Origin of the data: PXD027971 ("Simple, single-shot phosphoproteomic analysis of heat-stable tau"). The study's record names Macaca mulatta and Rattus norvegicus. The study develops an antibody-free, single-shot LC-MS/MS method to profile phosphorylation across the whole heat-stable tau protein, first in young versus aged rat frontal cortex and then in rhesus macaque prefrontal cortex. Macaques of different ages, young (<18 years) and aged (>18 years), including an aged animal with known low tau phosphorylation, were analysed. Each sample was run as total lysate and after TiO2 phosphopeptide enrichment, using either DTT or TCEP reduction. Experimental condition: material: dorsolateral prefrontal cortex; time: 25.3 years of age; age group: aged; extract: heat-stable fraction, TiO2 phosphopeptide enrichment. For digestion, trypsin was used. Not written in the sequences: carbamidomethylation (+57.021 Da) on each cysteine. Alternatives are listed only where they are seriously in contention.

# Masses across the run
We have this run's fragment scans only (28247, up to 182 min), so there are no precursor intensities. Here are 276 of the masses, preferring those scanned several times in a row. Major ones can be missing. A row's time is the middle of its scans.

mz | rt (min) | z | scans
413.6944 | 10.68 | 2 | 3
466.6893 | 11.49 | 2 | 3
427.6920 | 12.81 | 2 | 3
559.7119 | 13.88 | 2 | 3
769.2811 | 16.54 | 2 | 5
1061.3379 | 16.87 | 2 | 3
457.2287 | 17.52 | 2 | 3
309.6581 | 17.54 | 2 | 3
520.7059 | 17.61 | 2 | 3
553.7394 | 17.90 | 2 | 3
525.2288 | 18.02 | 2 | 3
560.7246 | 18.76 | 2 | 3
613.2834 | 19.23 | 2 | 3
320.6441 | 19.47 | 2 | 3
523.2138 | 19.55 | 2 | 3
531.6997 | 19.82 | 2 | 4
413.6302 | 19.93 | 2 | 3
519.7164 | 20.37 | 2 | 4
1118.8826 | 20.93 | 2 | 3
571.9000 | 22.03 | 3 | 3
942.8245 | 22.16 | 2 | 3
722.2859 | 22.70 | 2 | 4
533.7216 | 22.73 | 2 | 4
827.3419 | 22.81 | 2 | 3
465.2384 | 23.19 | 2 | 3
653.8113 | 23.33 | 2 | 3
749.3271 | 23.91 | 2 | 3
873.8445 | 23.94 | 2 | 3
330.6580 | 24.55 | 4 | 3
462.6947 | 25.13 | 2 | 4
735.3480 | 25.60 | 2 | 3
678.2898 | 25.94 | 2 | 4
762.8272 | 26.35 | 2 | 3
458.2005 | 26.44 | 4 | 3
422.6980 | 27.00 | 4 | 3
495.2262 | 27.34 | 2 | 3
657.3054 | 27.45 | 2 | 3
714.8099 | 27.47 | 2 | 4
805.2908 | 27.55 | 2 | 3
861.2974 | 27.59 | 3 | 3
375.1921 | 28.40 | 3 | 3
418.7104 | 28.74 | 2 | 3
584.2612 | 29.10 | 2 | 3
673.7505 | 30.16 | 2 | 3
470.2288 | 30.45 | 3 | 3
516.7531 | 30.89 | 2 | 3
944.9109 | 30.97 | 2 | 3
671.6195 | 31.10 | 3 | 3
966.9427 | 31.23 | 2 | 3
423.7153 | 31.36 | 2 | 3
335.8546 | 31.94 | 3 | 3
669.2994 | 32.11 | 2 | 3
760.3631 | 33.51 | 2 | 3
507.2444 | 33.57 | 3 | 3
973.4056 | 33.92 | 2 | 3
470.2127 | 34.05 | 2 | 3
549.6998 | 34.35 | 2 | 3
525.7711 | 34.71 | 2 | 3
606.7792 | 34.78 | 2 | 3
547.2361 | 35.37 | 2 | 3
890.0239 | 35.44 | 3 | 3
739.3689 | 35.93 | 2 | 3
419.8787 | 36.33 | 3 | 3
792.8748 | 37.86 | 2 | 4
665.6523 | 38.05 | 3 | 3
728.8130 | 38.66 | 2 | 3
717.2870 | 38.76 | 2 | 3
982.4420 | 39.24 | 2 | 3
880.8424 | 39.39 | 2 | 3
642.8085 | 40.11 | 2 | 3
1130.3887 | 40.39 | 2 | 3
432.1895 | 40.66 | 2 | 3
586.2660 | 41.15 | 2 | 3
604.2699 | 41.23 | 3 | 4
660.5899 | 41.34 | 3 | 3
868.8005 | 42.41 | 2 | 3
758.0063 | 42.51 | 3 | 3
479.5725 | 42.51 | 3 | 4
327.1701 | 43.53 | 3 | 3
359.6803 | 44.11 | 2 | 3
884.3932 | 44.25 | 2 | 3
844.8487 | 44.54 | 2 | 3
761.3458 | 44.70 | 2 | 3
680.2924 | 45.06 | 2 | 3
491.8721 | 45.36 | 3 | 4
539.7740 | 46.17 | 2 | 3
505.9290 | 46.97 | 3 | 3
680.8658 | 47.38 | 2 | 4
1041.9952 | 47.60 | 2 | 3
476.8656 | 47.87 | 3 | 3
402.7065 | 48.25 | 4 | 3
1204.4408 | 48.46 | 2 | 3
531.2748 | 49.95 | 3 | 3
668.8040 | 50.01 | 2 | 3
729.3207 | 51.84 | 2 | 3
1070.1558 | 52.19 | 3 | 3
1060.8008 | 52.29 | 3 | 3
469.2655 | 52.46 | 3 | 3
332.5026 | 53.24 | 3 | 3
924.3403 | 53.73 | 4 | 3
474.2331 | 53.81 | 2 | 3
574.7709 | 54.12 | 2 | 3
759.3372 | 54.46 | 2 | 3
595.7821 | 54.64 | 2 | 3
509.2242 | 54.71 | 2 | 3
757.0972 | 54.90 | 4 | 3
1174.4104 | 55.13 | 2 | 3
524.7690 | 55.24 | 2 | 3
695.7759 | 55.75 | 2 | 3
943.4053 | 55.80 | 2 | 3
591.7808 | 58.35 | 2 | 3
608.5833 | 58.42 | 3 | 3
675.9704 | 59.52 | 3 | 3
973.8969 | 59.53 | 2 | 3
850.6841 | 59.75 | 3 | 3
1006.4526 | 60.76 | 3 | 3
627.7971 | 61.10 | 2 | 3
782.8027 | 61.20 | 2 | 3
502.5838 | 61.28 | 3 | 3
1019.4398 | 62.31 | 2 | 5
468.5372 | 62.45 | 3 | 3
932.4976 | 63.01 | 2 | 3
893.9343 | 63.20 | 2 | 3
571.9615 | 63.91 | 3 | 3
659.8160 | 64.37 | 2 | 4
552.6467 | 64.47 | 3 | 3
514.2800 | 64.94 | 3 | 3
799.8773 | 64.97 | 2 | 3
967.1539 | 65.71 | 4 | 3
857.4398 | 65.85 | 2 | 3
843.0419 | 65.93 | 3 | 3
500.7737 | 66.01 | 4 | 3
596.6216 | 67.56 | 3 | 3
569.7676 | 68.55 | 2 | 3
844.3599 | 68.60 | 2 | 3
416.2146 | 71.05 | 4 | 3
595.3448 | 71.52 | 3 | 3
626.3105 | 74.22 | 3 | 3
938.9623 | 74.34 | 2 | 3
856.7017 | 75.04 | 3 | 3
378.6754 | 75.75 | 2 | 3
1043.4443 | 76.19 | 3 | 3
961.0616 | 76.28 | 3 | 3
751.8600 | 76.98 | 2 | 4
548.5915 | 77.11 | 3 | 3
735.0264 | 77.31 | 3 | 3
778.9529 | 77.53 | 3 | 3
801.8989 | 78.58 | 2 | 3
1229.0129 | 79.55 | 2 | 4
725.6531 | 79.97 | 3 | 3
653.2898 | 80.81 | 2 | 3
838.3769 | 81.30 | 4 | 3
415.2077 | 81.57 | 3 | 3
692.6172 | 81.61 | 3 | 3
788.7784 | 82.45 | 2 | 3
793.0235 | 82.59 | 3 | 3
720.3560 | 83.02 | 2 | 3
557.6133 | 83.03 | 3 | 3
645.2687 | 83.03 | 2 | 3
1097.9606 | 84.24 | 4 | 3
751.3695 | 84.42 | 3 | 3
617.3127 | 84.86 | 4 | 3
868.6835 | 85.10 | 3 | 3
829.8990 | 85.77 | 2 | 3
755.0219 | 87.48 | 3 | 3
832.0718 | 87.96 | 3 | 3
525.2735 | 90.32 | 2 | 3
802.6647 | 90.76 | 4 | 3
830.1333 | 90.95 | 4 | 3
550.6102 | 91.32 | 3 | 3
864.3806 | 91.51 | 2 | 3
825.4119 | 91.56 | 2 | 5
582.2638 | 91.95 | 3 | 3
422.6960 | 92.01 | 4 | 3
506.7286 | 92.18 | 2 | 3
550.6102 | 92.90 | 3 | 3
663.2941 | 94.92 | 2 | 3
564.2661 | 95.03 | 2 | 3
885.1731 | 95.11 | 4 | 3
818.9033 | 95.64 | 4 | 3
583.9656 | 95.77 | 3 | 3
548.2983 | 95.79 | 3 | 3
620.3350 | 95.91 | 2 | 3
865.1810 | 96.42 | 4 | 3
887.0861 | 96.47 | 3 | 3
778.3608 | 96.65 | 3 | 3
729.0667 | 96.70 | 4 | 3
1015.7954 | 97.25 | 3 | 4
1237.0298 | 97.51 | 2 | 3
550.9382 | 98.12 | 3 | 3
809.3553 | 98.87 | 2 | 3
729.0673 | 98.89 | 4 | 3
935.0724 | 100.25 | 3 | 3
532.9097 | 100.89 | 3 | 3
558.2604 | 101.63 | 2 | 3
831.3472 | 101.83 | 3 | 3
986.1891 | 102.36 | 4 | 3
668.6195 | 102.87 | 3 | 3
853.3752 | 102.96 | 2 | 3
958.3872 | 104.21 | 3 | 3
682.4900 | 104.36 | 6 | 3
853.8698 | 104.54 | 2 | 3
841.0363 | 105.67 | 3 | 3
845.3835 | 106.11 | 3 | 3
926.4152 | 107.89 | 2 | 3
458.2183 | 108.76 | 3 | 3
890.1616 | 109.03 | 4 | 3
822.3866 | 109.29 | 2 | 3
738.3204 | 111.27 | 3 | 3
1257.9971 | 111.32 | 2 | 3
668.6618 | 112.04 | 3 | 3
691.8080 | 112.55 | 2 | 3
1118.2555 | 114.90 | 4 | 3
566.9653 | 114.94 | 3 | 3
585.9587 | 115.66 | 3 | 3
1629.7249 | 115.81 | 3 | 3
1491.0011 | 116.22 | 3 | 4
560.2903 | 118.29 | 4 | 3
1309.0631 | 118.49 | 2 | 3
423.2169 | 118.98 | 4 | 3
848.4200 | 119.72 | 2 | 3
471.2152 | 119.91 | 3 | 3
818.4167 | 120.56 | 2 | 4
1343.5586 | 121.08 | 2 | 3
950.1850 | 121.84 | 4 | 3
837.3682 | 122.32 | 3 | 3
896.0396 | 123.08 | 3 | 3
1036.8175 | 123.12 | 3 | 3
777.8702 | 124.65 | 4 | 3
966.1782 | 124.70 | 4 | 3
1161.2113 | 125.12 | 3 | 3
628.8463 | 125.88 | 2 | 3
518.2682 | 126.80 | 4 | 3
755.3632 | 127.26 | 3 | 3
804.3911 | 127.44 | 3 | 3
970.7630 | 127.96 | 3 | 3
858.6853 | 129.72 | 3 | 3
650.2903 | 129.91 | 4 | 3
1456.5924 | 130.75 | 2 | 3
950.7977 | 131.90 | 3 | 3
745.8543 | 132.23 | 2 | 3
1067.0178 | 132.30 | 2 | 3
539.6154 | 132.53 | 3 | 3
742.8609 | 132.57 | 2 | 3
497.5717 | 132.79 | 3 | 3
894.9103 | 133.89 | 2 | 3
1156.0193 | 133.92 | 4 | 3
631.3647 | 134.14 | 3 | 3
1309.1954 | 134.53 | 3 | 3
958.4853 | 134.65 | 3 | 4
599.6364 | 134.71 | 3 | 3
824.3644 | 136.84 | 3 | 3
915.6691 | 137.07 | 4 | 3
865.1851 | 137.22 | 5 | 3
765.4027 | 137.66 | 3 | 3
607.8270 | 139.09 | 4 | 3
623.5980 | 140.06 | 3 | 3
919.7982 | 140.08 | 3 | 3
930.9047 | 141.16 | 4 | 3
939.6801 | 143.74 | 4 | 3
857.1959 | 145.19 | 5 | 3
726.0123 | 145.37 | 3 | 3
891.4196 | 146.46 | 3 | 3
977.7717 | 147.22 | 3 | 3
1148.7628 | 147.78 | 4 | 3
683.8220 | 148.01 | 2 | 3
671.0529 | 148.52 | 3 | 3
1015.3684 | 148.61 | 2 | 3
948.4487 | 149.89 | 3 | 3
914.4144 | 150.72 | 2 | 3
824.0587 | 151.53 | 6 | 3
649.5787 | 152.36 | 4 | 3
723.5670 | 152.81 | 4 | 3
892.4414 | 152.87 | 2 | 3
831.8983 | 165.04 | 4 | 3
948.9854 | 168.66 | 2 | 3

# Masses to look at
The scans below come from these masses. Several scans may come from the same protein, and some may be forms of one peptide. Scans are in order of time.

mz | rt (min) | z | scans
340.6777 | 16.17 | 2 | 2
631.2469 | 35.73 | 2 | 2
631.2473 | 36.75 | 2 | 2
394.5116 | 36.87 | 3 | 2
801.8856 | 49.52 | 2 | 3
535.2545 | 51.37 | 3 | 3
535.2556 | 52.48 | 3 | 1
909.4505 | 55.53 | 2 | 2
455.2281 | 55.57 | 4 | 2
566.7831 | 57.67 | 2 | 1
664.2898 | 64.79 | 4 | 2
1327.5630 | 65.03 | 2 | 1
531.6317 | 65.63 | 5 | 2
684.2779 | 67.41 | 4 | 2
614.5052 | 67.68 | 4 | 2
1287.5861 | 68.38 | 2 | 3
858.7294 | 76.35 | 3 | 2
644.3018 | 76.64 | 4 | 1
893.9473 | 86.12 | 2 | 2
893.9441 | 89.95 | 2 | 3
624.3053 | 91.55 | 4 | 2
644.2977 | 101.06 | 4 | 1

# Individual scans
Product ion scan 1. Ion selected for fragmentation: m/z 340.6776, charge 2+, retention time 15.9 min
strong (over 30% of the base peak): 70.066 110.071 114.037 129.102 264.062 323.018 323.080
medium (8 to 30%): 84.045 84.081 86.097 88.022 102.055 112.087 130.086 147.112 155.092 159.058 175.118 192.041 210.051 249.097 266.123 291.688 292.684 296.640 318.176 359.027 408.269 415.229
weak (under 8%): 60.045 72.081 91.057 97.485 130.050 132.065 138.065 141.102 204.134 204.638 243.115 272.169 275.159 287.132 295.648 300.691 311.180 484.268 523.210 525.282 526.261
Peaks accounted for: y1 at 147.11 | y2 at 204.13 | y4 at 318.18 | y5 at 415.23 | b2 at 266.12 | y1-H2O at 129.10 | y1-NH3 at 130.09 | y6-NH3 at 526.26 | b2-NH3 at 249.10 | imm(P) at 70.07 | imm(Q-NH3) at 84.05 | imm(K-NH3) at 84.08 | imm(H) at 110.07
Peptide call: HQPGGGK
Confidence: very strong, 99%
Other contenders: none
Source protein: Microtubule-associated protein tau (MAPT, P57786)

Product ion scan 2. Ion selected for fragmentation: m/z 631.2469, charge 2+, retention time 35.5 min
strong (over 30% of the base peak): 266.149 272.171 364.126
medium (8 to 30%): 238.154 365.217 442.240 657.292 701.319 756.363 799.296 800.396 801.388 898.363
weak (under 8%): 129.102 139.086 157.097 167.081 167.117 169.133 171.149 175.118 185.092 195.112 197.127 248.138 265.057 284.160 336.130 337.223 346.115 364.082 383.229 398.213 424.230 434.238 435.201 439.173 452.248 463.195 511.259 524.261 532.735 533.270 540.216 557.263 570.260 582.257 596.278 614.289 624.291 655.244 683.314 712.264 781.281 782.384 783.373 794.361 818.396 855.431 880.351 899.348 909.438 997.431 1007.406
Peaks accounted for: y1 at 175.12 | y2 at 272.17 | y3 at 439.17 | y4 at 540.22 | y5 at 655.24 | y6 at 712.26 | y7 at 799.30 | y8 at 898.36 | y9 at 997.43 | b2 at 265.06 | b3 at 364.13 | b4 at 463.20 | y4-H3PO4 at 442.24 | y5-H3PO4 at 557.26 | y6-H3PO4 at 614.29 | y7-H3PO4 at 701.32 | y7-H2O at 781.28 | y8-H2O at 880.35 | b2-H3PO4 at 167.08 | b3-H3PO4 at 266.15 | b3-H2O at 346.12 | b4-H3PO4 at 365.22 | b5-H3PO4 at 452.25 | b7-H3PO4 at 624.29 | a3 at 336.13 | a4 at 435.20 | precursor-H3PO4++ at 582.26 | int. PV-CO at 169.13 | int. PV at 197.13 | int. PVVS at 383.23
Peptide call: S(+79.97)PVVSGDTS(+79.97)PR
Confidence: very strong, 98%
Other contenders: none
Source protein: Microtubule-associated protein tau (MAPT, P57786)

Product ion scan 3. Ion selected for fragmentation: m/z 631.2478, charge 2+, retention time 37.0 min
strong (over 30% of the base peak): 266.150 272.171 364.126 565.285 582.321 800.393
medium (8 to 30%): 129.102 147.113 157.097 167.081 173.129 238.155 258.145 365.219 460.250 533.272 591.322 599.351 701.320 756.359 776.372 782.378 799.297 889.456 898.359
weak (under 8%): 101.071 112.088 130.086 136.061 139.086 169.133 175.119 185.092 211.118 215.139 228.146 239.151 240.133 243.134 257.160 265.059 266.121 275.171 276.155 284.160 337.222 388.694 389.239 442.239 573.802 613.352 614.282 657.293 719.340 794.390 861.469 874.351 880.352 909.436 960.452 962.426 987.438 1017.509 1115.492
Same precursor as scan 2, but 2 min later. Shared peaks include scan 2's b2, b3, y1, y2, y7 and y8.
Peaks accounted for: y1 at 175.12 | y2 at 272.17 | y7 at 799.30 | y8 at 898.36 | b2 at 265.06 | b3 at 364.13 | y4-H3PO4 at 442.24 | y7-H3PO4 at 701.32 | y8-H3PO4 at 800.39 | y8-H2O at 880.35 | b2-H3PO4 at 167.08 | b3-H3PO4 at 266.15 | b4-H3PO4 at 365.22 | imm(R-NH3) at 112.09
Peptide call: S(+79.97)PVVSGDTS(+79.97)PR
Confidence: moderate, 80%
Other contenders: S(+79.97)PVVS(+79.97)GDTSPR (very weak, 20%)
Source protein: Microtubule-associated protein tau (MAPT, P57786)

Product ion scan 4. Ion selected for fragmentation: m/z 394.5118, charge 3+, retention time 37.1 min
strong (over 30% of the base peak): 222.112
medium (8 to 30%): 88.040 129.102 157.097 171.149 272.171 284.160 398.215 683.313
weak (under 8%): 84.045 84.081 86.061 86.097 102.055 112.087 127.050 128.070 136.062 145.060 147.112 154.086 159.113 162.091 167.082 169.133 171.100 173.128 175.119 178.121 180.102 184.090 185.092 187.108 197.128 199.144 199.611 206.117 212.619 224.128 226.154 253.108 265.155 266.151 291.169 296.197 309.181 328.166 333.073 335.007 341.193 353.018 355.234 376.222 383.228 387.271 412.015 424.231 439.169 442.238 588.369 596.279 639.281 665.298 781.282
Against scan 2, this peptide measures about 79.97 Da lighter. Recurring here: scan 2's y1, y2 and y3. Moved by the same mass: scan 2's b2 to 185.09, b3 to 284.16, b4 to 383.23.
Peaks accounted for: y1 at 175.12 | y2 at 272.17 | y3 at 439.17 | b2 at 185.09 | b3 at 284.16 | b4 at 383.23 | y3-H3PO4 at 341.19 | y3-H3PO4++ at 171.10 | y4-H3PO4 at 442.24 | y7-H2O at 781.28 | b2-H2O at 167.08 | b3-H2O at 266.15 | a2 at 157.10 | a4 at 355.23 | int. PVV at 296.20 | imm(D) at 88.04 | imm(R-NH3) at 112.09
Peptide call: SPVVSGDTS(+79.97)PR
Confidence: very strong, 99%
Other contenders: none
Source protein: Microtubule-associated protein tau (MAPT, P57786)

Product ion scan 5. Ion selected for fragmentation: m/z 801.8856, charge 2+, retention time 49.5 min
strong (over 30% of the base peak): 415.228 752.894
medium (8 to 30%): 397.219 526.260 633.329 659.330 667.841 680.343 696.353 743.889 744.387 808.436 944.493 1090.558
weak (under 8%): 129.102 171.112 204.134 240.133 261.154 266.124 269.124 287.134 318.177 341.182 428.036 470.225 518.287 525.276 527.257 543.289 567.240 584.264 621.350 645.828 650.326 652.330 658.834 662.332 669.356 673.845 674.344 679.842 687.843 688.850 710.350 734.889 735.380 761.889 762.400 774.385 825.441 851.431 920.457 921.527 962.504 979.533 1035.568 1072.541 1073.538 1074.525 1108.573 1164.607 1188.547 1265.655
Compared with scan 1, this peptide measures about 922.42 Da heavier. The peaks in common include that scan's y2, y4 and y5. Moved by the same mass: that scan's b2 to 1188.55 (b10 here).
Peaks accounted for: y2 at 204.13 | y3 at 261.15 | y4 at 318.18 | y5 at 415.23 | y6 at 543.29 | y7 at 680.34 | y8 at 808.44 | y9 at 921.53 | y10 at 1035.57 | y10++ at 518.29 | y11 at 1164.61 | y12 at 1265.66 | y12++ at 633.33 | b2 at 171.11 | b10 at 1188.55 | y1-H2O at 129.10 | y6-NH3 at 526.26 | y13-H3PO4++ at 667.84 | y14-H3PO4++ at 696.35 | b3-H3PO4 at 240.13 | b4-H3PO4 at 341.18 | b5-H3PO4 at 470.23 | b6-H3PO4 at 584.26 | b8-H3PO4 at 825.44 | b9-H3PO4 at 962.50 | b10-H3PO4 at 1090.56 | b14-H3PO4++ at 679.84 | precursor-H3PO4++ at 752.89 | int. HQ at 266.12 | int. PGGG at 269.12
Peptide call: IGS(+79.97)TENLKHQPGGGK
Confidence: very strong, 99%
Other contenders: none
Source protein: Microtubule-associated protein tau (MAPT, P57786)

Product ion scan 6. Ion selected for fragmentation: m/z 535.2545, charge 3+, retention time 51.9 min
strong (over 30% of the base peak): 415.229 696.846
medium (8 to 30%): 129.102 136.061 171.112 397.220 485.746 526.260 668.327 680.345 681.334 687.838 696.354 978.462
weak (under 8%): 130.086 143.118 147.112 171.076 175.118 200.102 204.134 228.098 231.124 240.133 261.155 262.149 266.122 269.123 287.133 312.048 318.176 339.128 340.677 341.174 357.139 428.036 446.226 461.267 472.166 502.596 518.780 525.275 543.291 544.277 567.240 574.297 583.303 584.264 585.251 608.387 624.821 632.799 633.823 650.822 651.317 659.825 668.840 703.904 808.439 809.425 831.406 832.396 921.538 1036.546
Compared with scan 5, the neutral mass is about 0.99 Da heavier. The peaks in common include scan 5's b2, y2, y3, y4, y5, y6, y7 and y8. Shifted by that mass, divided by the ion's charge: that scan's y10 to 1036.55, y10++ to 518.78.
Peaks accounted for: y1 at 147.11 | y2 at 204.13 | y3 at 261.16 | y4 at 318.18 | y5 at 415.23 | y6 at 543.29 | y7 at 680.35 | y7++ at 340.68 | y8 at 808.44 | y9++ at 461.27 | y10 at 1036.55 | y10++ at 518.78 | y11++ at 583.30 | b2 at 171.11 | y1-H2O at 129.10 | y1-NH3 at 130.09 | y6-NH3 at 526.26 | y11-H2O++ at 574.30 | y12-H3PO4++ at 624.82 | y13-H3PO4++ at 668.33 | y14-H3PO4++ at 696.85 | b3-H2O at 240.13 | b6-H3PO4 at 585.25 | a2 at 143.12 | precursor-H3PO4+++ at 502.60 | int. HQ at 266.12 | int. PGGG at 269.12
Peptide call: IGST(+79.97)EN(+0.98)LKHQPGGGK
Confidence: strong, 90%
Other contenders: none
Source protein: Microtubule-associated protein tau (MAPT, P57786)

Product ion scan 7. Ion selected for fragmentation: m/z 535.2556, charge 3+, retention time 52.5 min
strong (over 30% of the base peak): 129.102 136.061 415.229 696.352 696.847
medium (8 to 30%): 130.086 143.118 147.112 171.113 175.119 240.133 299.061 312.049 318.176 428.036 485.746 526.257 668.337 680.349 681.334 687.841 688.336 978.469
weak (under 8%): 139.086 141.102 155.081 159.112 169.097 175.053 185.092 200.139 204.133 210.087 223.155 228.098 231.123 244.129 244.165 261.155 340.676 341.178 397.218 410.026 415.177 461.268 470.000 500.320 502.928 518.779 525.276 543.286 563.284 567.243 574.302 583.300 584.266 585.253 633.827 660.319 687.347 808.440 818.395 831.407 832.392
Same precursor as scan 6. Recurring here: that scan's y5, y6, y7, y7++, y8, y9++, y10++ and y11++.
Peaks accounted for: y1 at 147.11 | y2 at 204.13 | y3 at 261.16 | y4 at 318.18 | y5 at 415.23 | y6 at 543.29 | y7 at 680.35 | y7++ at 340.68 | y8 at 808.44 | y9++ at 461.27 | y10++ at 518.78 | y11++ at 583.30 | b2 at 171.11 | y1-H2O at 129.10 | y1-NH3 at 130.09 | y3-NH3 at 244.13 | y6-NH3 at 526.26 | y13-H3PO4++ at 668.34 | y14-H3PO4++ at 696.85 | b3-H2O at 240.13 | b4-H3PO4 at 341.18 | b6-H3PO4 at 585.25 | a2 at 143.12 | int. PG at 155.08
Peptide call: IGST(+79.97)EN(+0.98)LKHQPGGGK
Confidence: strong, 90%
Other contenders: none
Source protein: Microtubule-associated protein tau (MAPT, P57786)

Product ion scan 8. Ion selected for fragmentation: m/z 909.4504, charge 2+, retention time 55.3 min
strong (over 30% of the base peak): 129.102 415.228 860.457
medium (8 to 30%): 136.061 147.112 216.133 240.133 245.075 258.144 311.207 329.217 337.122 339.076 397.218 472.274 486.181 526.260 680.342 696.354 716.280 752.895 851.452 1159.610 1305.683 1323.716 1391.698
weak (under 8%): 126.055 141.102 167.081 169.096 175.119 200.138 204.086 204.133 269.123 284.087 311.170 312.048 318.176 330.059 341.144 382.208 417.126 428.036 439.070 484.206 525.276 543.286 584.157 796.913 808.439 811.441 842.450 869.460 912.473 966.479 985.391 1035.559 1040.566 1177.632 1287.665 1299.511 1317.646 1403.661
Relative to scan 5, this peptide measures about 215.13 Da heavier. Recurring here: scan 5's y2, y4, y5, y6, y7, y8 and y10. Moved by the same mass: scan 5's b10 to 1403.66 (b12 here).
Peaks accounted for: y1 at 147.11 | y2 at 204.13 | y4 at 318.18 | y5 at 415.23 | y6 at 543.29 | y7 at 680.34 | y8 at 808.44 | y10 at 1035.56 | b2 at 216.13 | b3 at 329.22 | b12 at 1403.66 | y1-H2O at 129.10 | y6-NH3 at 526.26 | y14-H3PO4 at 1391.70 | y14-H3PO4++ at 696.35 | y15-H3PO4++ at 752.90 | b3-H2O at 311.21 | b9-H3PO4 at 912.47 | b10-H3PO4 at 1040.57 | b11-H3PO4 at 1177.63 | b12-H3PO4 at 1305.68 | precursor-H3PO4++ at 860.46 | int. PGGG at 269.12
Peptide call: SKIGS(+79.97)TENLKHQPGGGK
Confidence: weak, 60%
Other contenders: SKIGST(+79.97)ENLKHQPGGGK (very weak, 35%)
Source protein: Microtubule-associated protein tau (MAPT, P57786)

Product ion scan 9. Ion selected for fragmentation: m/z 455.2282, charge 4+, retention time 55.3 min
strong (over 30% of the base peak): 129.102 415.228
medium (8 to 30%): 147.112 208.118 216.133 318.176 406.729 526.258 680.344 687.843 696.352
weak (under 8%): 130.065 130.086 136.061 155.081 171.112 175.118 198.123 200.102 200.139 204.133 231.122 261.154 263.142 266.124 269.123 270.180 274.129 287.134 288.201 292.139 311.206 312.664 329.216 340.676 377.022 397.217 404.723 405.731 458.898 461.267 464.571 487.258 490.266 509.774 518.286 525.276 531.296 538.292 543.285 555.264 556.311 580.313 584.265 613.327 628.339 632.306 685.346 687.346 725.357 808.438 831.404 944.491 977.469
Relative to scan 5, the neutral mass is about 215.13 Da heavier. Shared peaks include scan 5's y2, y3, y4, y5, y6, y7, y8 and y10++.
Peaks accounted for: y1 at 147.11 | y2 at 204.13 | y3 at 261.15 | y4 at 318.18 | y5 at 415.23 | y5++ at 208.12 | y6 at 543.29 | y7 at 680.34 | y7++ at 340.68 | y8 at 808.44 | y8++ at 404.72 | y9++ at 461.27 | y10++ at 518.29 | b2 at 216.13 | b3 at 329.22 | y1-H2O at 129.10 | y1-NH3 at 130.09 | y6-NH3 at 526.26 | y10-NH3++ at 509.77 | y14-H3PO4++ at 696.35 | b2-H2O at 198.12 | b3-H2O at 311.21 | b6-H3PO4 at 556.31 | b7-H3PO4 at 685.35 | int. PG at 155.08 | int. IG at 171.11 | int. HQ at 266.12 | int. PGGG at 269.12
Peptide call: SKIGS(+79.97)TENLKHQPGGGK
Confidence: moderate, 65%
Other contenders: SKIGST(+79.97)ENLKHQPGGGK (very weak, 30%)
Source protein: Microtubule-associated protein tau (MAPT, P57786)

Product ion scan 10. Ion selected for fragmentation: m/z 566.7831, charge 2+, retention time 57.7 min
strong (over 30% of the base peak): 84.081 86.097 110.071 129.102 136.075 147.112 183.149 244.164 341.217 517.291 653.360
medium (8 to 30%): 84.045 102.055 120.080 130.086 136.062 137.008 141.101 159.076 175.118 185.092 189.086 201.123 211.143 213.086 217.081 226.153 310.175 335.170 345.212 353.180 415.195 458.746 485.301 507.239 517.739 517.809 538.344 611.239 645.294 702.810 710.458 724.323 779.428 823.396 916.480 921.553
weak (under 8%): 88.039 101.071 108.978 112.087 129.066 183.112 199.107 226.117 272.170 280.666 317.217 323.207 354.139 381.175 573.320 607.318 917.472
Peaks accounted for: y1 at 147.11 | y2 at 310.18 | y7 at 779.43 | y8 at 916.48 | y8++ at 458.75 | b2 at 217.08 | b3 at 354.14 | b6 at 611.24 | b7 at 724.32 | b8 at 823.40 | y1-H2O at 129.10 | y1-NH3 at 130.09 | a2 at 189.09 | imm(E-H2O) at 84.05 | imm(K-NH3) at 84.08 | imm(L/I) at 86.10 | imm(D) at 88.04 | imm(E) at 102.06 | imm(H) at 110.07 | imm(Y) at 136.08
Peptide call: TDHGAEIVYK
Confidence: very strong, 99%
Other contenders: none
Source protein: Microtubule-associated protein tau (MAPT, P57786)

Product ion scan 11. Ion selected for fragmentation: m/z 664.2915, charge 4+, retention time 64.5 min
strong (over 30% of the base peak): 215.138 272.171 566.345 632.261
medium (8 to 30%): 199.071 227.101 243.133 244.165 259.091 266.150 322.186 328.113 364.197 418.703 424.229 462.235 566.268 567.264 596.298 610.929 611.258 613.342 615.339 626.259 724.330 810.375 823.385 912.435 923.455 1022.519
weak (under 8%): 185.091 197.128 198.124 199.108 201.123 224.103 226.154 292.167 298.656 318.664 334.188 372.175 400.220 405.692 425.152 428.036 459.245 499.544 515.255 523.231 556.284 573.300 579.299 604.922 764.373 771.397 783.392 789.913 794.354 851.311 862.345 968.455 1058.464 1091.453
Peaks accounted for: y2 at 272.17 | b8 at 810.38 | b8++ at 405.69 | b9 at 923.46 | b9++ at 462.24 | b10 at 1022.52 | b15-H3PO4++ at 789.91
Peptide call: AKTDHGAEIVYKS(+79.97)PVVS(+79.97)GDTS(+79.97)PR
Confidence: very weak, 25%
Other contenders: none
Source protein: Microtubule-associated protein tau (MAPT, P57786), if the peptide is right

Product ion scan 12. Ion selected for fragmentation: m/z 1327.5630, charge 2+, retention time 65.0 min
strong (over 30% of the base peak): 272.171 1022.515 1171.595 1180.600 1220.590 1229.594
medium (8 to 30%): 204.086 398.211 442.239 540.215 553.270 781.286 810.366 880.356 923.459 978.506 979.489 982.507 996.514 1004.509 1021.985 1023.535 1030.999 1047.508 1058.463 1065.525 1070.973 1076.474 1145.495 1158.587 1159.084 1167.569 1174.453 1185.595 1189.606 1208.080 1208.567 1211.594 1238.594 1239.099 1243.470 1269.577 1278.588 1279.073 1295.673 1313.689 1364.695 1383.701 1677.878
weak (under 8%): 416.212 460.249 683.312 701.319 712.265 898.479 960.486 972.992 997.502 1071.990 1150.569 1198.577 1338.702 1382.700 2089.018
Against scan 2, this peptide measures about 1392.63 Da heavier. Recurring here: that scan's y2, y4 and y6.
Peaks accounted for: y2 at 272.17 | y4 at 540.22 | y6 at 712.27 | y10 at 1174.45 | b4 at 416.21 | b5 at 553.27 | b8 at 810.37 | b9 at 923.46 | b10 at 1022.52 | b11 at 1185.60 | b12 at 1313.69 | y4-H3PO4 at 442.24 | y7-H3PO4 at 781.29 | y8-H3PO4 at 880.36 | y10-H3PO4 at 1076.47 | y11-H3PO4 at 1243.47 | y19-H3PO4++ at 1070.97 | b10-H2O at 1004.51 | b11-H2O at 1167.57 | b12-H2O at 1295.67 | b13-H3PO4 at 1382.70 | b16-H3PO4 at 1677.88 | precursor-H3PO4++ at 1278.59 | b13-H3PO4 isotope at 1383.70
Peptide call: AKTDHGAEIVYKS(+79.97)PVVS(+79.97)GDTS(+79.97)PR
Confidence: very strong, 98%
Other contenders: none
Source protein: Microtubule-associated protein tau (MAPT, P57786)

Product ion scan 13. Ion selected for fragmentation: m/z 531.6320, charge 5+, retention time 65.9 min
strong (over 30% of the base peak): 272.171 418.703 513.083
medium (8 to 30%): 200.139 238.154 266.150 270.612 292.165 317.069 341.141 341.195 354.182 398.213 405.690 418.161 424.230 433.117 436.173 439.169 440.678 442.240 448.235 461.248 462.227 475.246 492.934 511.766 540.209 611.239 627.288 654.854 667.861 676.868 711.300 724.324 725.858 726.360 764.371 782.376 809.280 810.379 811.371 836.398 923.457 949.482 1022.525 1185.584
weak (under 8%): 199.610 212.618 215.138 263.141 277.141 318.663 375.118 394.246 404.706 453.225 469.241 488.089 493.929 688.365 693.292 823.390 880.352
Same neutral mass as scan 12, at another charge. Shared peaks include that scan's b8, b9, b10, b11 and y2.
Peaks accounted for: y2 at 272.17 | y3 at 439.17 | y4++ at 270.61 | b2 at 200.14 | b5++ at 277.14 | b8 at 810.38 | b8++ at 405.69 | b9 at 923.46 | b9++ at 462.23 | b10 at 1022.53 | b10++ at 511.77 | b11 at 1185.58 | y3-H3PO4 at 341.20 | y4-H3PO4 at 442.24 | y8-H3PO4 at 880.35 | y8-H3PO4++ at 440.68 | b9-H2O++ at 453.23 | a8 at 782.38
Peptide call: AKTDHGAEIVYKS(+79.97)PVVS(+79.97)GDTS(+79.97)PR
Confidence: strong, 85%
Other contenders: none
Source protein: Microtubule-associated protein tau (MAPT, P57786)

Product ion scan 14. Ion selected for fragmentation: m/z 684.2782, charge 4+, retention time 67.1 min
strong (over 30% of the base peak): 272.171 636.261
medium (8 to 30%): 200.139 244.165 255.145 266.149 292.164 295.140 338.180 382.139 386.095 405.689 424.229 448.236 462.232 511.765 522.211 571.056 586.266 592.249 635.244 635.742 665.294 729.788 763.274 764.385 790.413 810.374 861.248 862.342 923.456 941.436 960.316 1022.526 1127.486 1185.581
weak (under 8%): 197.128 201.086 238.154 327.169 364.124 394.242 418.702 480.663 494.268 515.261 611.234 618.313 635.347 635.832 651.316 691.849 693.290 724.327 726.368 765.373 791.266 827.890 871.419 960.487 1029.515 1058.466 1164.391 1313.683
Relative to scan 13, this peptide measures about 79.96 Da heavier. Recurring here: scan 13's b8, b8++, b9, b9++, b10, b10++, b11 and y2.
Peaks accounted for: y2 at 272.17 | b2 at 200.14 | b8 at 810.37 | b8++ at 405.69 | b9 at 923.46 | b9++ at 462.23 | b10 at 1022.53 | b10++ at 511.77 | b11 at 1185.58 | b12 at 1313.68 | y2-NH3 at 255.15 | y4-H3PO4 at 522.21 | y7-H3PO4 at 861.25 | y8-H3PO4 at 960.32 | y8-H3PO4++ at 480.66 | b13-H3PO4++ at 691.85 | int. S(+79.97)PV at 364.12 | int. PVVS(+79.97)GD at 635.24
Peptide call: AKTDHGAEIVYKS(+79.97)PVVS(+79.97)GDT(+79.97)S(+79.97)PR
Confidence: strong, 95%
Other contenders: none
Source protein: Microtubule-associated protein tau (MAPT, P57786)

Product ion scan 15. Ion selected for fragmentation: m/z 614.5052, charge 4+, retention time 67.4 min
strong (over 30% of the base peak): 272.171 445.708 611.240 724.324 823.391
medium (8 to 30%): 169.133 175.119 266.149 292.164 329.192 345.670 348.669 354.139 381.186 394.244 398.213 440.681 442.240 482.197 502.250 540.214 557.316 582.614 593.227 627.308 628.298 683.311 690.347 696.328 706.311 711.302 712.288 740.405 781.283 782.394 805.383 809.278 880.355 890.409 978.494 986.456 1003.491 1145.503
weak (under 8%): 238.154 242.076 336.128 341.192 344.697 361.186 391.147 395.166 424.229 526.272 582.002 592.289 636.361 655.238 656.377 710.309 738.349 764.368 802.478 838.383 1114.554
Compared with scan 12, the neutral mass is about 199.12 Da lighter. Shared peaks include scan 12's y2 and y4. Shifted by that mass: that scan's b8 to 611.24 (b6 here), b9 to 724.32 (b7 here), b10 to 823.39 (b8 here), b11 to 986.46 (b9 here), b12 to 1114.55 (b10 here).
Peaks accounted for: y1 at 175.12 | y2 at 272.17 | y4 at 540.21 | y5 at 655.24 | b3 at 354.14 | b5 at 482.20 | b6 at 611.24 | b7 at 724.32 | b8 at 823.39 | b9 at 986.46 | b10 at 1114.55 | y3-H3PO4 at 341.19 | y4-H3PO4 at 442.24 | y7-H3PO4 at 781.28 | y7-H3PO4++ at 391.15 | y8-H3PO4 at 880.36 | y8-H3PO4++ at 440.68 | b3-H2O at 336.13 | b6-H2O at 593.23 | b7-H2O at 706.31 | b8-H2O at 805.38 | b11-H3PO4++ at 592.29 | b13-H3PO4++ at 690.35 | a7 at 696.33 | int. YK at 292.16 | int. HGAE at 395.17
Peptide call: TDHGAEIVYKS(+79.97)PVVS(+79.97)GDTS(+79.97)PR
Confidence: strong, 95%
Other contenders: none
Source protein: Microtubule-associated protein tau (MAPT, P57786)

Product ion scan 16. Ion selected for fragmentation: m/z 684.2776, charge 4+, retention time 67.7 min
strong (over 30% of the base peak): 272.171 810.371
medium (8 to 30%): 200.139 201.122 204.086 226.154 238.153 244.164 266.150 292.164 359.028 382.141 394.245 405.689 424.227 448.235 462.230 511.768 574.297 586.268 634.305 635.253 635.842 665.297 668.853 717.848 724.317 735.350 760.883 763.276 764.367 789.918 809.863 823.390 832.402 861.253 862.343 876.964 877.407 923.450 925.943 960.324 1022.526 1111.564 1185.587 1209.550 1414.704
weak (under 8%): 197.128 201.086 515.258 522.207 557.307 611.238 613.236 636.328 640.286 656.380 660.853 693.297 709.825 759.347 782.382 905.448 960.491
Same precursor as scan 14. The peaks in common include scan 14's b8, b8++, b9, b9++, b10, b10++, b11 and y2.
Peaks accounted for: y2 at 272.17 | b2 at 200.14 | b8 at 810.37 | b8++ at 405.69 | b9 at 923.45 | b9++ at 462.23 | b10 at 1022.53 | b10++ at 511.77 | b11 at 1185.59 | y4-H3PO4 at 522.21 | y7-H3PO4 at 861.25 | y8-H3PO4 at 960.32 | b9-H2O at 905.45 | b15-H3PO4++ at 789.92 | a8 at 782.38
Peptide call: AKTDHGAEIVYKS(+79.97)PVVS(+79.97)GDT(+79.97)S(+79.97)PR
Confidence: strong, 85%
Other contenders: none
Source protein: Microtubule-associated protein tau (MAPT, P57786)

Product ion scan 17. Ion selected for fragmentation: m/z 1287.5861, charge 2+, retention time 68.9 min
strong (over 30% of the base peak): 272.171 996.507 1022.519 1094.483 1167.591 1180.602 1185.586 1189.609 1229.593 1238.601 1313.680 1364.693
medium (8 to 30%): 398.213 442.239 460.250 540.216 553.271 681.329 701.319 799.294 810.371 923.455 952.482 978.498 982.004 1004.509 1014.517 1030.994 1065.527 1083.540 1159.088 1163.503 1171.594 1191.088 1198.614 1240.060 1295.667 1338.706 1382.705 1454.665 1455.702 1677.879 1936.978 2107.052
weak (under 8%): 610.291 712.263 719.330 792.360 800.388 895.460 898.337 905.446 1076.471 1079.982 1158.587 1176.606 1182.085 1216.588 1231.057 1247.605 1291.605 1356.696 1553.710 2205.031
Compared with scan 12, this peptide measures about 79.95 Da lighter. Recurring here: that scan's b8, b9, b10, b11, b12, y2, y4 and y6. Moved by the same mass: scan 12's y10 to 1094.48.
Peaks accounted for: y2 at 272.17 | y4 at 540.22 | y6 at 712.26 | y7 at 799.29 | y10 at 1094.48 | y19++ at 1079.98 | b5 at 553.27 | b6 at 610.29 | b7 at 681.33 | b8 at 810.37 | b9 at 923.46 | b10 at 1022.52 | b11 at 1185.59 | b12 at 1313.68 | y4-H3PO4 at 442.24 | y7-H3PO4 at 701.32 | y8-H3PO4 at 800.39 | y10-H3PO4 at 996.51 | y10-H2O at 1076.47 | y11-H3PO4 at 1163.50 | y12-H3PO4 at 1291.61 | y13-H3PO4 at 1454.67 | y19-H3PO4++ at 1030.99 | b8-H2O at 792.36 | b9-H2O at 905.45 | b10-H2O at 1004.51 | b12-H2O at 1295.67 | b13-H3PO4 at 1382.71 | b16-H3PO4 at 1677.88 | b19-H3PO4 at 1936.98 | b21-H3PO4 at 2205.03 | a9 at 895.46 | precursor-H3PO4++ at 1238.60
Peptide call: AKTDHGAEIVYKS(+79.97)PVVSGDTS(+79.97)PR
Confidence: very strong, 98%
Other contenders: none
Source protein: Microtubule-associated protein tau (MAPT, P57786)

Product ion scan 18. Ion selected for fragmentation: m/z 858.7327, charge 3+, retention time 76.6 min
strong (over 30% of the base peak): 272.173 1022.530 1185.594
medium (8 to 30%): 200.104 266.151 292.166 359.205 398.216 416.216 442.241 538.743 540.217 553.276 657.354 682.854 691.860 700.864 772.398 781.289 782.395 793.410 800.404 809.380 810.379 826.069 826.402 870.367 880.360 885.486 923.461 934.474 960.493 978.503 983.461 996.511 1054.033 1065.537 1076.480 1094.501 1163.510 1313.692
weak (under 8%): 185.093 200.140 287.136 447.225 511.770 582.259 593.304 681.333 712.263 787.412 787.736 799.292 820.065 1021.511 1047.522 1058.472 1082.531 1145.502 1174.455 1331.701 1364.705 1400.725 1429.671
The same neutral mass as scan 17, at another charge, but 8 min later. A modification may sit on another residue here, which would move the fragments between the two sites. Shared peaks include that scan's b8, b9, b10, b11, b12, y2, y4 and y6.
Peaks accounted for: y2 at 272.17 | y4 at 540.22 | y6 at 712.26 | y10 at 1174.46 | b2 at 200.14 | b4 at 416.22 | b5 at 553.28 | b7 at 681.33 | b8 at 810.38 | b9 at 923.46 | b10 at 1022.53 | b10++ at 511.77 | b11 at 1185.59 | b11++ at 593.30 | b12 at 1313.69 | b12++ at 657.35 | b13 at 1400.73 | b13++ at 700.86 | y4-H3PO4 at 442.24 | y7-H3PO4 at 781.29 | y8-H3PO4 at 880.36 | y10-H3PO4 at 1076.48 | y10-H3PO4++ at 538.74 | y11-H3PO4 at 1163.51 | y11-H3PO4++ at 582.26 | b13-H2O++ at 691.86 | precursor-H3PO4+++ at 826.07 | int. SP at 185.09 | int. YK at 292.17 | precursor-H3PO4+++ isotope at 826.40
Peptide call: AKTDHGAEIVYKSPVVS(+79.97)GDTS(+79.97)PR
Confidence: moderate, 65%
Other contenders: AKTDHGAEIVYKSPVVS(+79.97)GDT(+79.97)SPR (very weak, 25%)
Source protein: Microtubule-associated protein tau (MAPT, P57786)

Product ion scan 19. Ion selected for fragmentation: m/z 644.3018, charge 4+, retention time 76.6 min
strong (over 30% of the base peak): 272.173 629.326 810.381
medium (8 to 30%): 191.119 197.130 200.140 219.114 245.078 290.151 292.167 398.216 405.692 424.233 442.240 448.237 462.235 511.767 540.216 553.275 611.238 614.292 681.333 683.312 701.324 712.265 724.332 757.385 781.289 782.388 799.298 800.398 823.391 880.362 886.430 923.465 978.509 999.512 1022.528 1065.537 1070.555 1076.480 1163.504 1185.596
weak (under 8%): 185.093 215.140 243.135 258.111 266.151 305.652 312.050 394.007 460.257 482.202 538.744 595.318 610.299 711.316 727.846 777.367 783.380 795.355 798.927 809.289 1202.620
Peaks accounted for: y2 at 272.17 | y4 at 540.22 | y6 at 712.27 | b2 at 200.14 | b5 at 553.28 | b5+++ at 185.09 | b6 at 610.30 | b6++ at 305.65 | b7 at 681.33 | b8 at 810.38 | b8++ at 405.69 | b9 at 923.47 | b9++ at 462.24 | b10 at 1022.53 | b10++ at 511.77 | b11 at 1185.60 | b15++ at 798.93 | y4-H3PO4 at 442.24 | y6-H3PO4 at 614.29 | y7-H3PO4 at 781.29 | y8-H3PO4 at 880.36 | y10-H3PO4 at 1076.48 | y10-H3PO4++ at 538.74 | y11-H3PO4 at 1163.50 | y13-H3PO4++ at 727.85 | y14-H3PO4++ at 777.37 | int. PV at 197.13 | int. EI-CO at 215.14 | int. EI at 243.14 | int. GAE at 258.11 | int. YK at 292.17
Peptide call: AKTDHGAEIVYKSPVVS(+79.97)GDTS(+79.97)PR
Confidence: weak, 45%
Other contenders: AKTDHGAEIVYKS(+79.97)PVVSGDTS(+79.97)PR (weak, 40%)
Source protein: Microtubule-associated protein tau (MAPT, P57786)

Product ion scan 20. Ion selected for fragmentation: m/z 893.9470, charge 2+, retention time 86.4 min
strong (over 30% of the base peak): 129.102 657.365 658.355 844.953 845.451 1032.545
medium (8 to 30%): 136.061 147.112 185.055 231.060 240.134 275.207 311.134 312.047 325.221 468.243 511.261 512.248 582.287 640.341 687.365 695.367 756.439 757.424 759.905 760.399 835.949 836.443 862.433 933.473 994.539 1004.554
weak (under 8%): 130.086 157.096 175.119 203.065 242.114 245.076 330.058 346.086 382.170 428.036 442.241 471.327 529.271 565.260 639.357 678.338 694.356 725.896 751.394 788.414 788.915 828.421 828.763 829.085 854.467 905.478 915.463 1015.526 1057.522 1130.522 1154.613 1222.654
Peaks accounted for: y1 at 147.11 | y2 at 275.21 | y7 at 657.37 | y8 at 756.44 | y10 at 994.54 | b10 at 1130.52 | y1-H2O at 129.10 | y1-NH3 at 130.09 | y7-NH3 at 640.34 | y15-H3PO4++ at 759.91 | y16-H3PO4++ at 788.41 | b3-H3PO4 at 240.13 | b5-H3PO4 at 468.24 | b6-H3PO4 at 582.29 | b7-H3PO4 at 695.37 | b9-H3PO4 at 933.47 | b10-H3PO4 at 1032.55 | precursor-H3PO4++ at 844.95 | int. PGGGNK at 511.26 | y16-H3PO4++ isotope at 788.92 | precursor-H3PO4++ isotope at 845.45
Peptide call: IGS(+79.97)LDNITHVPGGGNKK
Confidence: very strong, 99%
Other contenders: none
Source protein: Microtubule-associated protein tau (MAPT, P57786)

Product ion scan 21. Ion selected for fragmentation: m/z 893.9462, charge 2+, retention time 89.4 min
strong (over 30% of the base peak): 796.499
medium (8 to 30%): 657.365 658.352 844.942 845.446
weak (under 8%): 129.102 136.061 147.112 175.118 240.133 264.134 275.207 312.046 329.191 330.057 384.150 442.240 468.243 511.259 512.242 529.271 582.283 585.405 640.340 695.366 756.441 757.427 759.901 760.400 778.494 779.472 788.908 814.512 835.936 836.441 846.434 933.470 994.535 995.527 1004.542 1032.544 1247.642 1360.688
Same precursor as scan 20, but 3 min later. Recurring here: scan 20's y1, y2, y7, y8 and y10.
Peaks accounted for: y1 at 147.11 | y2 at 275.21 | y7 at 657.37 | y8 at 756.44 | y10 at 994.54 | y1-H2O at 129.10 | y7-NH3 at 640.34 | y15-H3PO4++ at 759.90 | b3-H3PO4 at 240.13 | b5-H3PO4 at 468.24 | b6-H3PO4 at 582.28 | b7-H3PO4 at 695.37 | b9-H3PO4 at 933.47 | b10-H3PO4 at 1032.54 | precursor-H3PO4++ at 844.94 | y15-H3PO4++ isotope at 760.40 | precursor-H3PO4++ isotope at 845.45
Peptide call: IGS(+79.97)LDNITHVPGGGNKK
Confidence: very strong, 99%
Other contenders: none
Source protein: Microtubule-associated protein tau (MAPT, P57786)

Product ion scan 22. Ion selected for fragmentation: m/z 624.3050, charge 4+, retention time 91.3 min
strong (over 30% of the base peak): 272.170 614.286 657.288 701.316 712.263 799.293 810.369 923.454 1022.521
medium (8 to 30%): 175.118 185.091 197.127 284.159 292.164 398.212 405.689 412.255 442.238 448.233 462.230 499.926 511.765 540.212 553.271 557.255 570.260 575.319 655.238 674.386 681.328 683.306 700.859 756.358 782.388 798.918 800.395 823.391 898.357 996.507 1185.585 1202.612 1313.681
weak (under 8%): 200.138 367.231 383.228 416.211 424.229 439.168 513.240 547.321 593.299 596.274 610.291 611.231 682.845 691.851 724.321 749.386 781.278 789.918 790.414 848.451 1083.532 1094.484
Compared with scan 17, this peptide measures about 79.97 Da lighter. The peaks in common include that scan's b10, b11, b12, y2, y4, y6, y7 and y10.
Peaks accounted for: y1 at 175.12 | y2 at 272.17 | y3 at 439.17 | y4 at 540.21 | y5 at 655.24 | y6 at 712.26 | y7 at 799.29 | y8 at 898.36 | y10 at 1094.48 | b2 at 200.14 | b4 at 416.21 | b5 at 553.27 | b6 at 610.29 | b7 at 681.33 | b8 at 810.37 | b8++ at 405.69 | b9 at 923.45 | b9++ at 462.23 | b10 at 1022.52 | b10++ at 511.77 | b11 at 1185.59 | b11++ at 593.30 | b12 at 1313.68 | b13++ at 700.86 | b14++ at 749.39 | b14+++ at 499.93 | b15++ at 798.92 | b16++ at 848.45 | y4-H3PO4 at 442.24 | y6-H3PO4 at 614.29 | y7-H3PO4 at 701.32 | y7-H2O at 781.28 | y10-H3PO4 at 996.51 | y11-H3PO4 at 1083.53 | b3-NH3 at 284.16 | b13-H2O++ at 691.85 | b15-H2O++ at 789.92 | int. SP at 185.09 | int. PV at 197.13 | int. YK at 292.16 | int. SPVV at 383.23 | int. KSPV at 412.26 | b15-H2O++ isotope at 790.41
Peptide call: AKTDHGAEIVYKSPVVSGDTS(+79.97)PR
Confidence: very strong, 98%
Other contenders: none
Source protein: Microtubule-associated protein tau (MAPT, P57786)

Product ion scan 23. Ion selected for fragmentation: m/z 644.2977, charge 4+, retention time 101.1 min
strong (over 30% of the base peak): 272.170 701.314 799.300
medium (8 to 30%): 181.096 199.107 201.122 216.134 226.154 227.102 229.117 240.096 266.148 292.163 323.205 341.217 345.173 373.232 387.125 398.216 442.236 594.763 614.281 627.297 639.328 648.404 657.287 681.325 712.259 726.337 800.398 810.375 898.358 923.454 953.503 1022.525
Same neutral mass as scan 17, at another charge, but 32 min later. Shared peaks include that scan's b7, b8, b9, b10, y2, y6 and y7.
Peaks accounted for: y2 at 272.17 | y6 at 712.26 | y7 at 799.30 | y8 at 898.36 | b7 at 681.33 | b8 at 810.38 | b9 at 923.45 | b10 at 1022.53 | y4-H3PO4 at 442.24 | y6-H3PO4 at 614.28 | y7-H3PO4 at 701.31 | y8-H3PO4 at 800.40 | int. YK at 292.16 | int. KTD at 345.17
Peptide call: AKTDHGAEIVYKS(+79.97)PVVSGDTS(+79.97)PR
Confidence: strong, 85%
Other contenders: none
Source protein: Microtubule-associated protein tau (MAPT, P57786)

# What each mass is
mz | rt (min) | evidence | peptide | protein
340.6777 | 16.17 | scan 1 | HQPGGGK | MAPT
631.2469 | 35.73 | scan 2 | S(+79.97)PVVSGDTS(+79.97)PR | MAPT
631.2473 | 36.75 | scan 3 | S(+79.97)PVVSGDTS(+79.97)PR (site uncertain) | MAPT
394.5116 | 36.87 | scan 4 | SPVVSGDTS(+79.97)PR | MAPT
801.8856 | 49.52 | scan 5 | IGS(+79.97)TENLKHQPGGGK | MAPT
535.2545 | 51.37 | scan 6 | IGST(+79.97)EN(+0.98)LKHQPGGGK | MAPT
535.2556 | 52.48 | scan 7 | IGST(+79.97)EN(+0.98)LKHQPGGGK | MAPT
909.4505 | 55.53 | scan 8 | SKIGS(+79.97)TENLKHQPGGGK (site uncertain) | MAPT
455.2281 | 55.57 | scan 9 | SKIGS(+79.97)TENLKHQPGGGK (site uncertain) | MAPT
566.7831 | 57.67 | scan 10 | TDHGAEIVYK | MAPT
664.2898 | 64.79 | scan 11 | AKTDHGAEIVYKS(+79.97)PVVS(+79.97)GDTS(+79.97)PR (only a guess) | MAPT, if the peptide is right
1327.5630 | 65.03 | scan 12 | AKTDHGAEIVYKS(+79.97)PVVS(+79.97)GDTS(+79.97)PR | MAPT
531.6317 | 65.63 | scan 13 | AKTDHGAEIVYKS(+79.97)PVVS(+79.97)GDTS(+79.97)PR | MAPT
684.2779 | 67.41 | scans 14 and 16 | AKTDHGAEIVYKS(+79.97)PVVS(+79.97)GDT(+79.97)S(+79.97)PR | MAPT
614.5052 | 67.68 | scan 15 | TDHGAEIVYKS(+79.97)PVVS(+79.97)GDTS(+79.97)PR | MAPT
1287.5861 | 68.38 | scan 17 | AKTDHGAEIVYKS(+79.97)PVVSGDTS(+79.97)PR | MAPT
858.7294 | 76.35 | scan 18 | AKTDHGAEIVYKSPVVS(+79.97)GDTS(+79.97)PR (site uncertain) | MAPT
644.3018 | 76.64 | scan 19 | AKTDHGAEIVYKSPVVS(+79.97)GDTS(+79.97)PR (site uncertain) | MAPT
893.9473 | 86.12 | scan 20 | IGS(+79.97)LDNITHVPGGGNKK | MAPT
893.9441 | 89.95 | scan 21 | IGS(+79.97)LDNITHVPGGGNKK | MAPT
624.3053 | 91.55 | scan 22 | AKTDHGAEIVYKSPVVSGDTS(+79.97)PR | MAPT
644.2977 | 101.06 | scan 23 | AKTDHGAEIVYKS(+79.97)PVVSGDTS(+79.97)PR | MAPT

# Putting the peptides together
- Scans 1, 2, 3, 4, 5, 6, 7, 8, 9, 10, 12, 13, 14, 15, 16, 17, 18, 19, 20, 21, 22 and 23: 8 peptides of Microtubule-associated protein tau (MAPT, P57786). These scans cover residues 276-292, 372-388 and 402-424 of its 459 residues. Scan 11 may belong here too.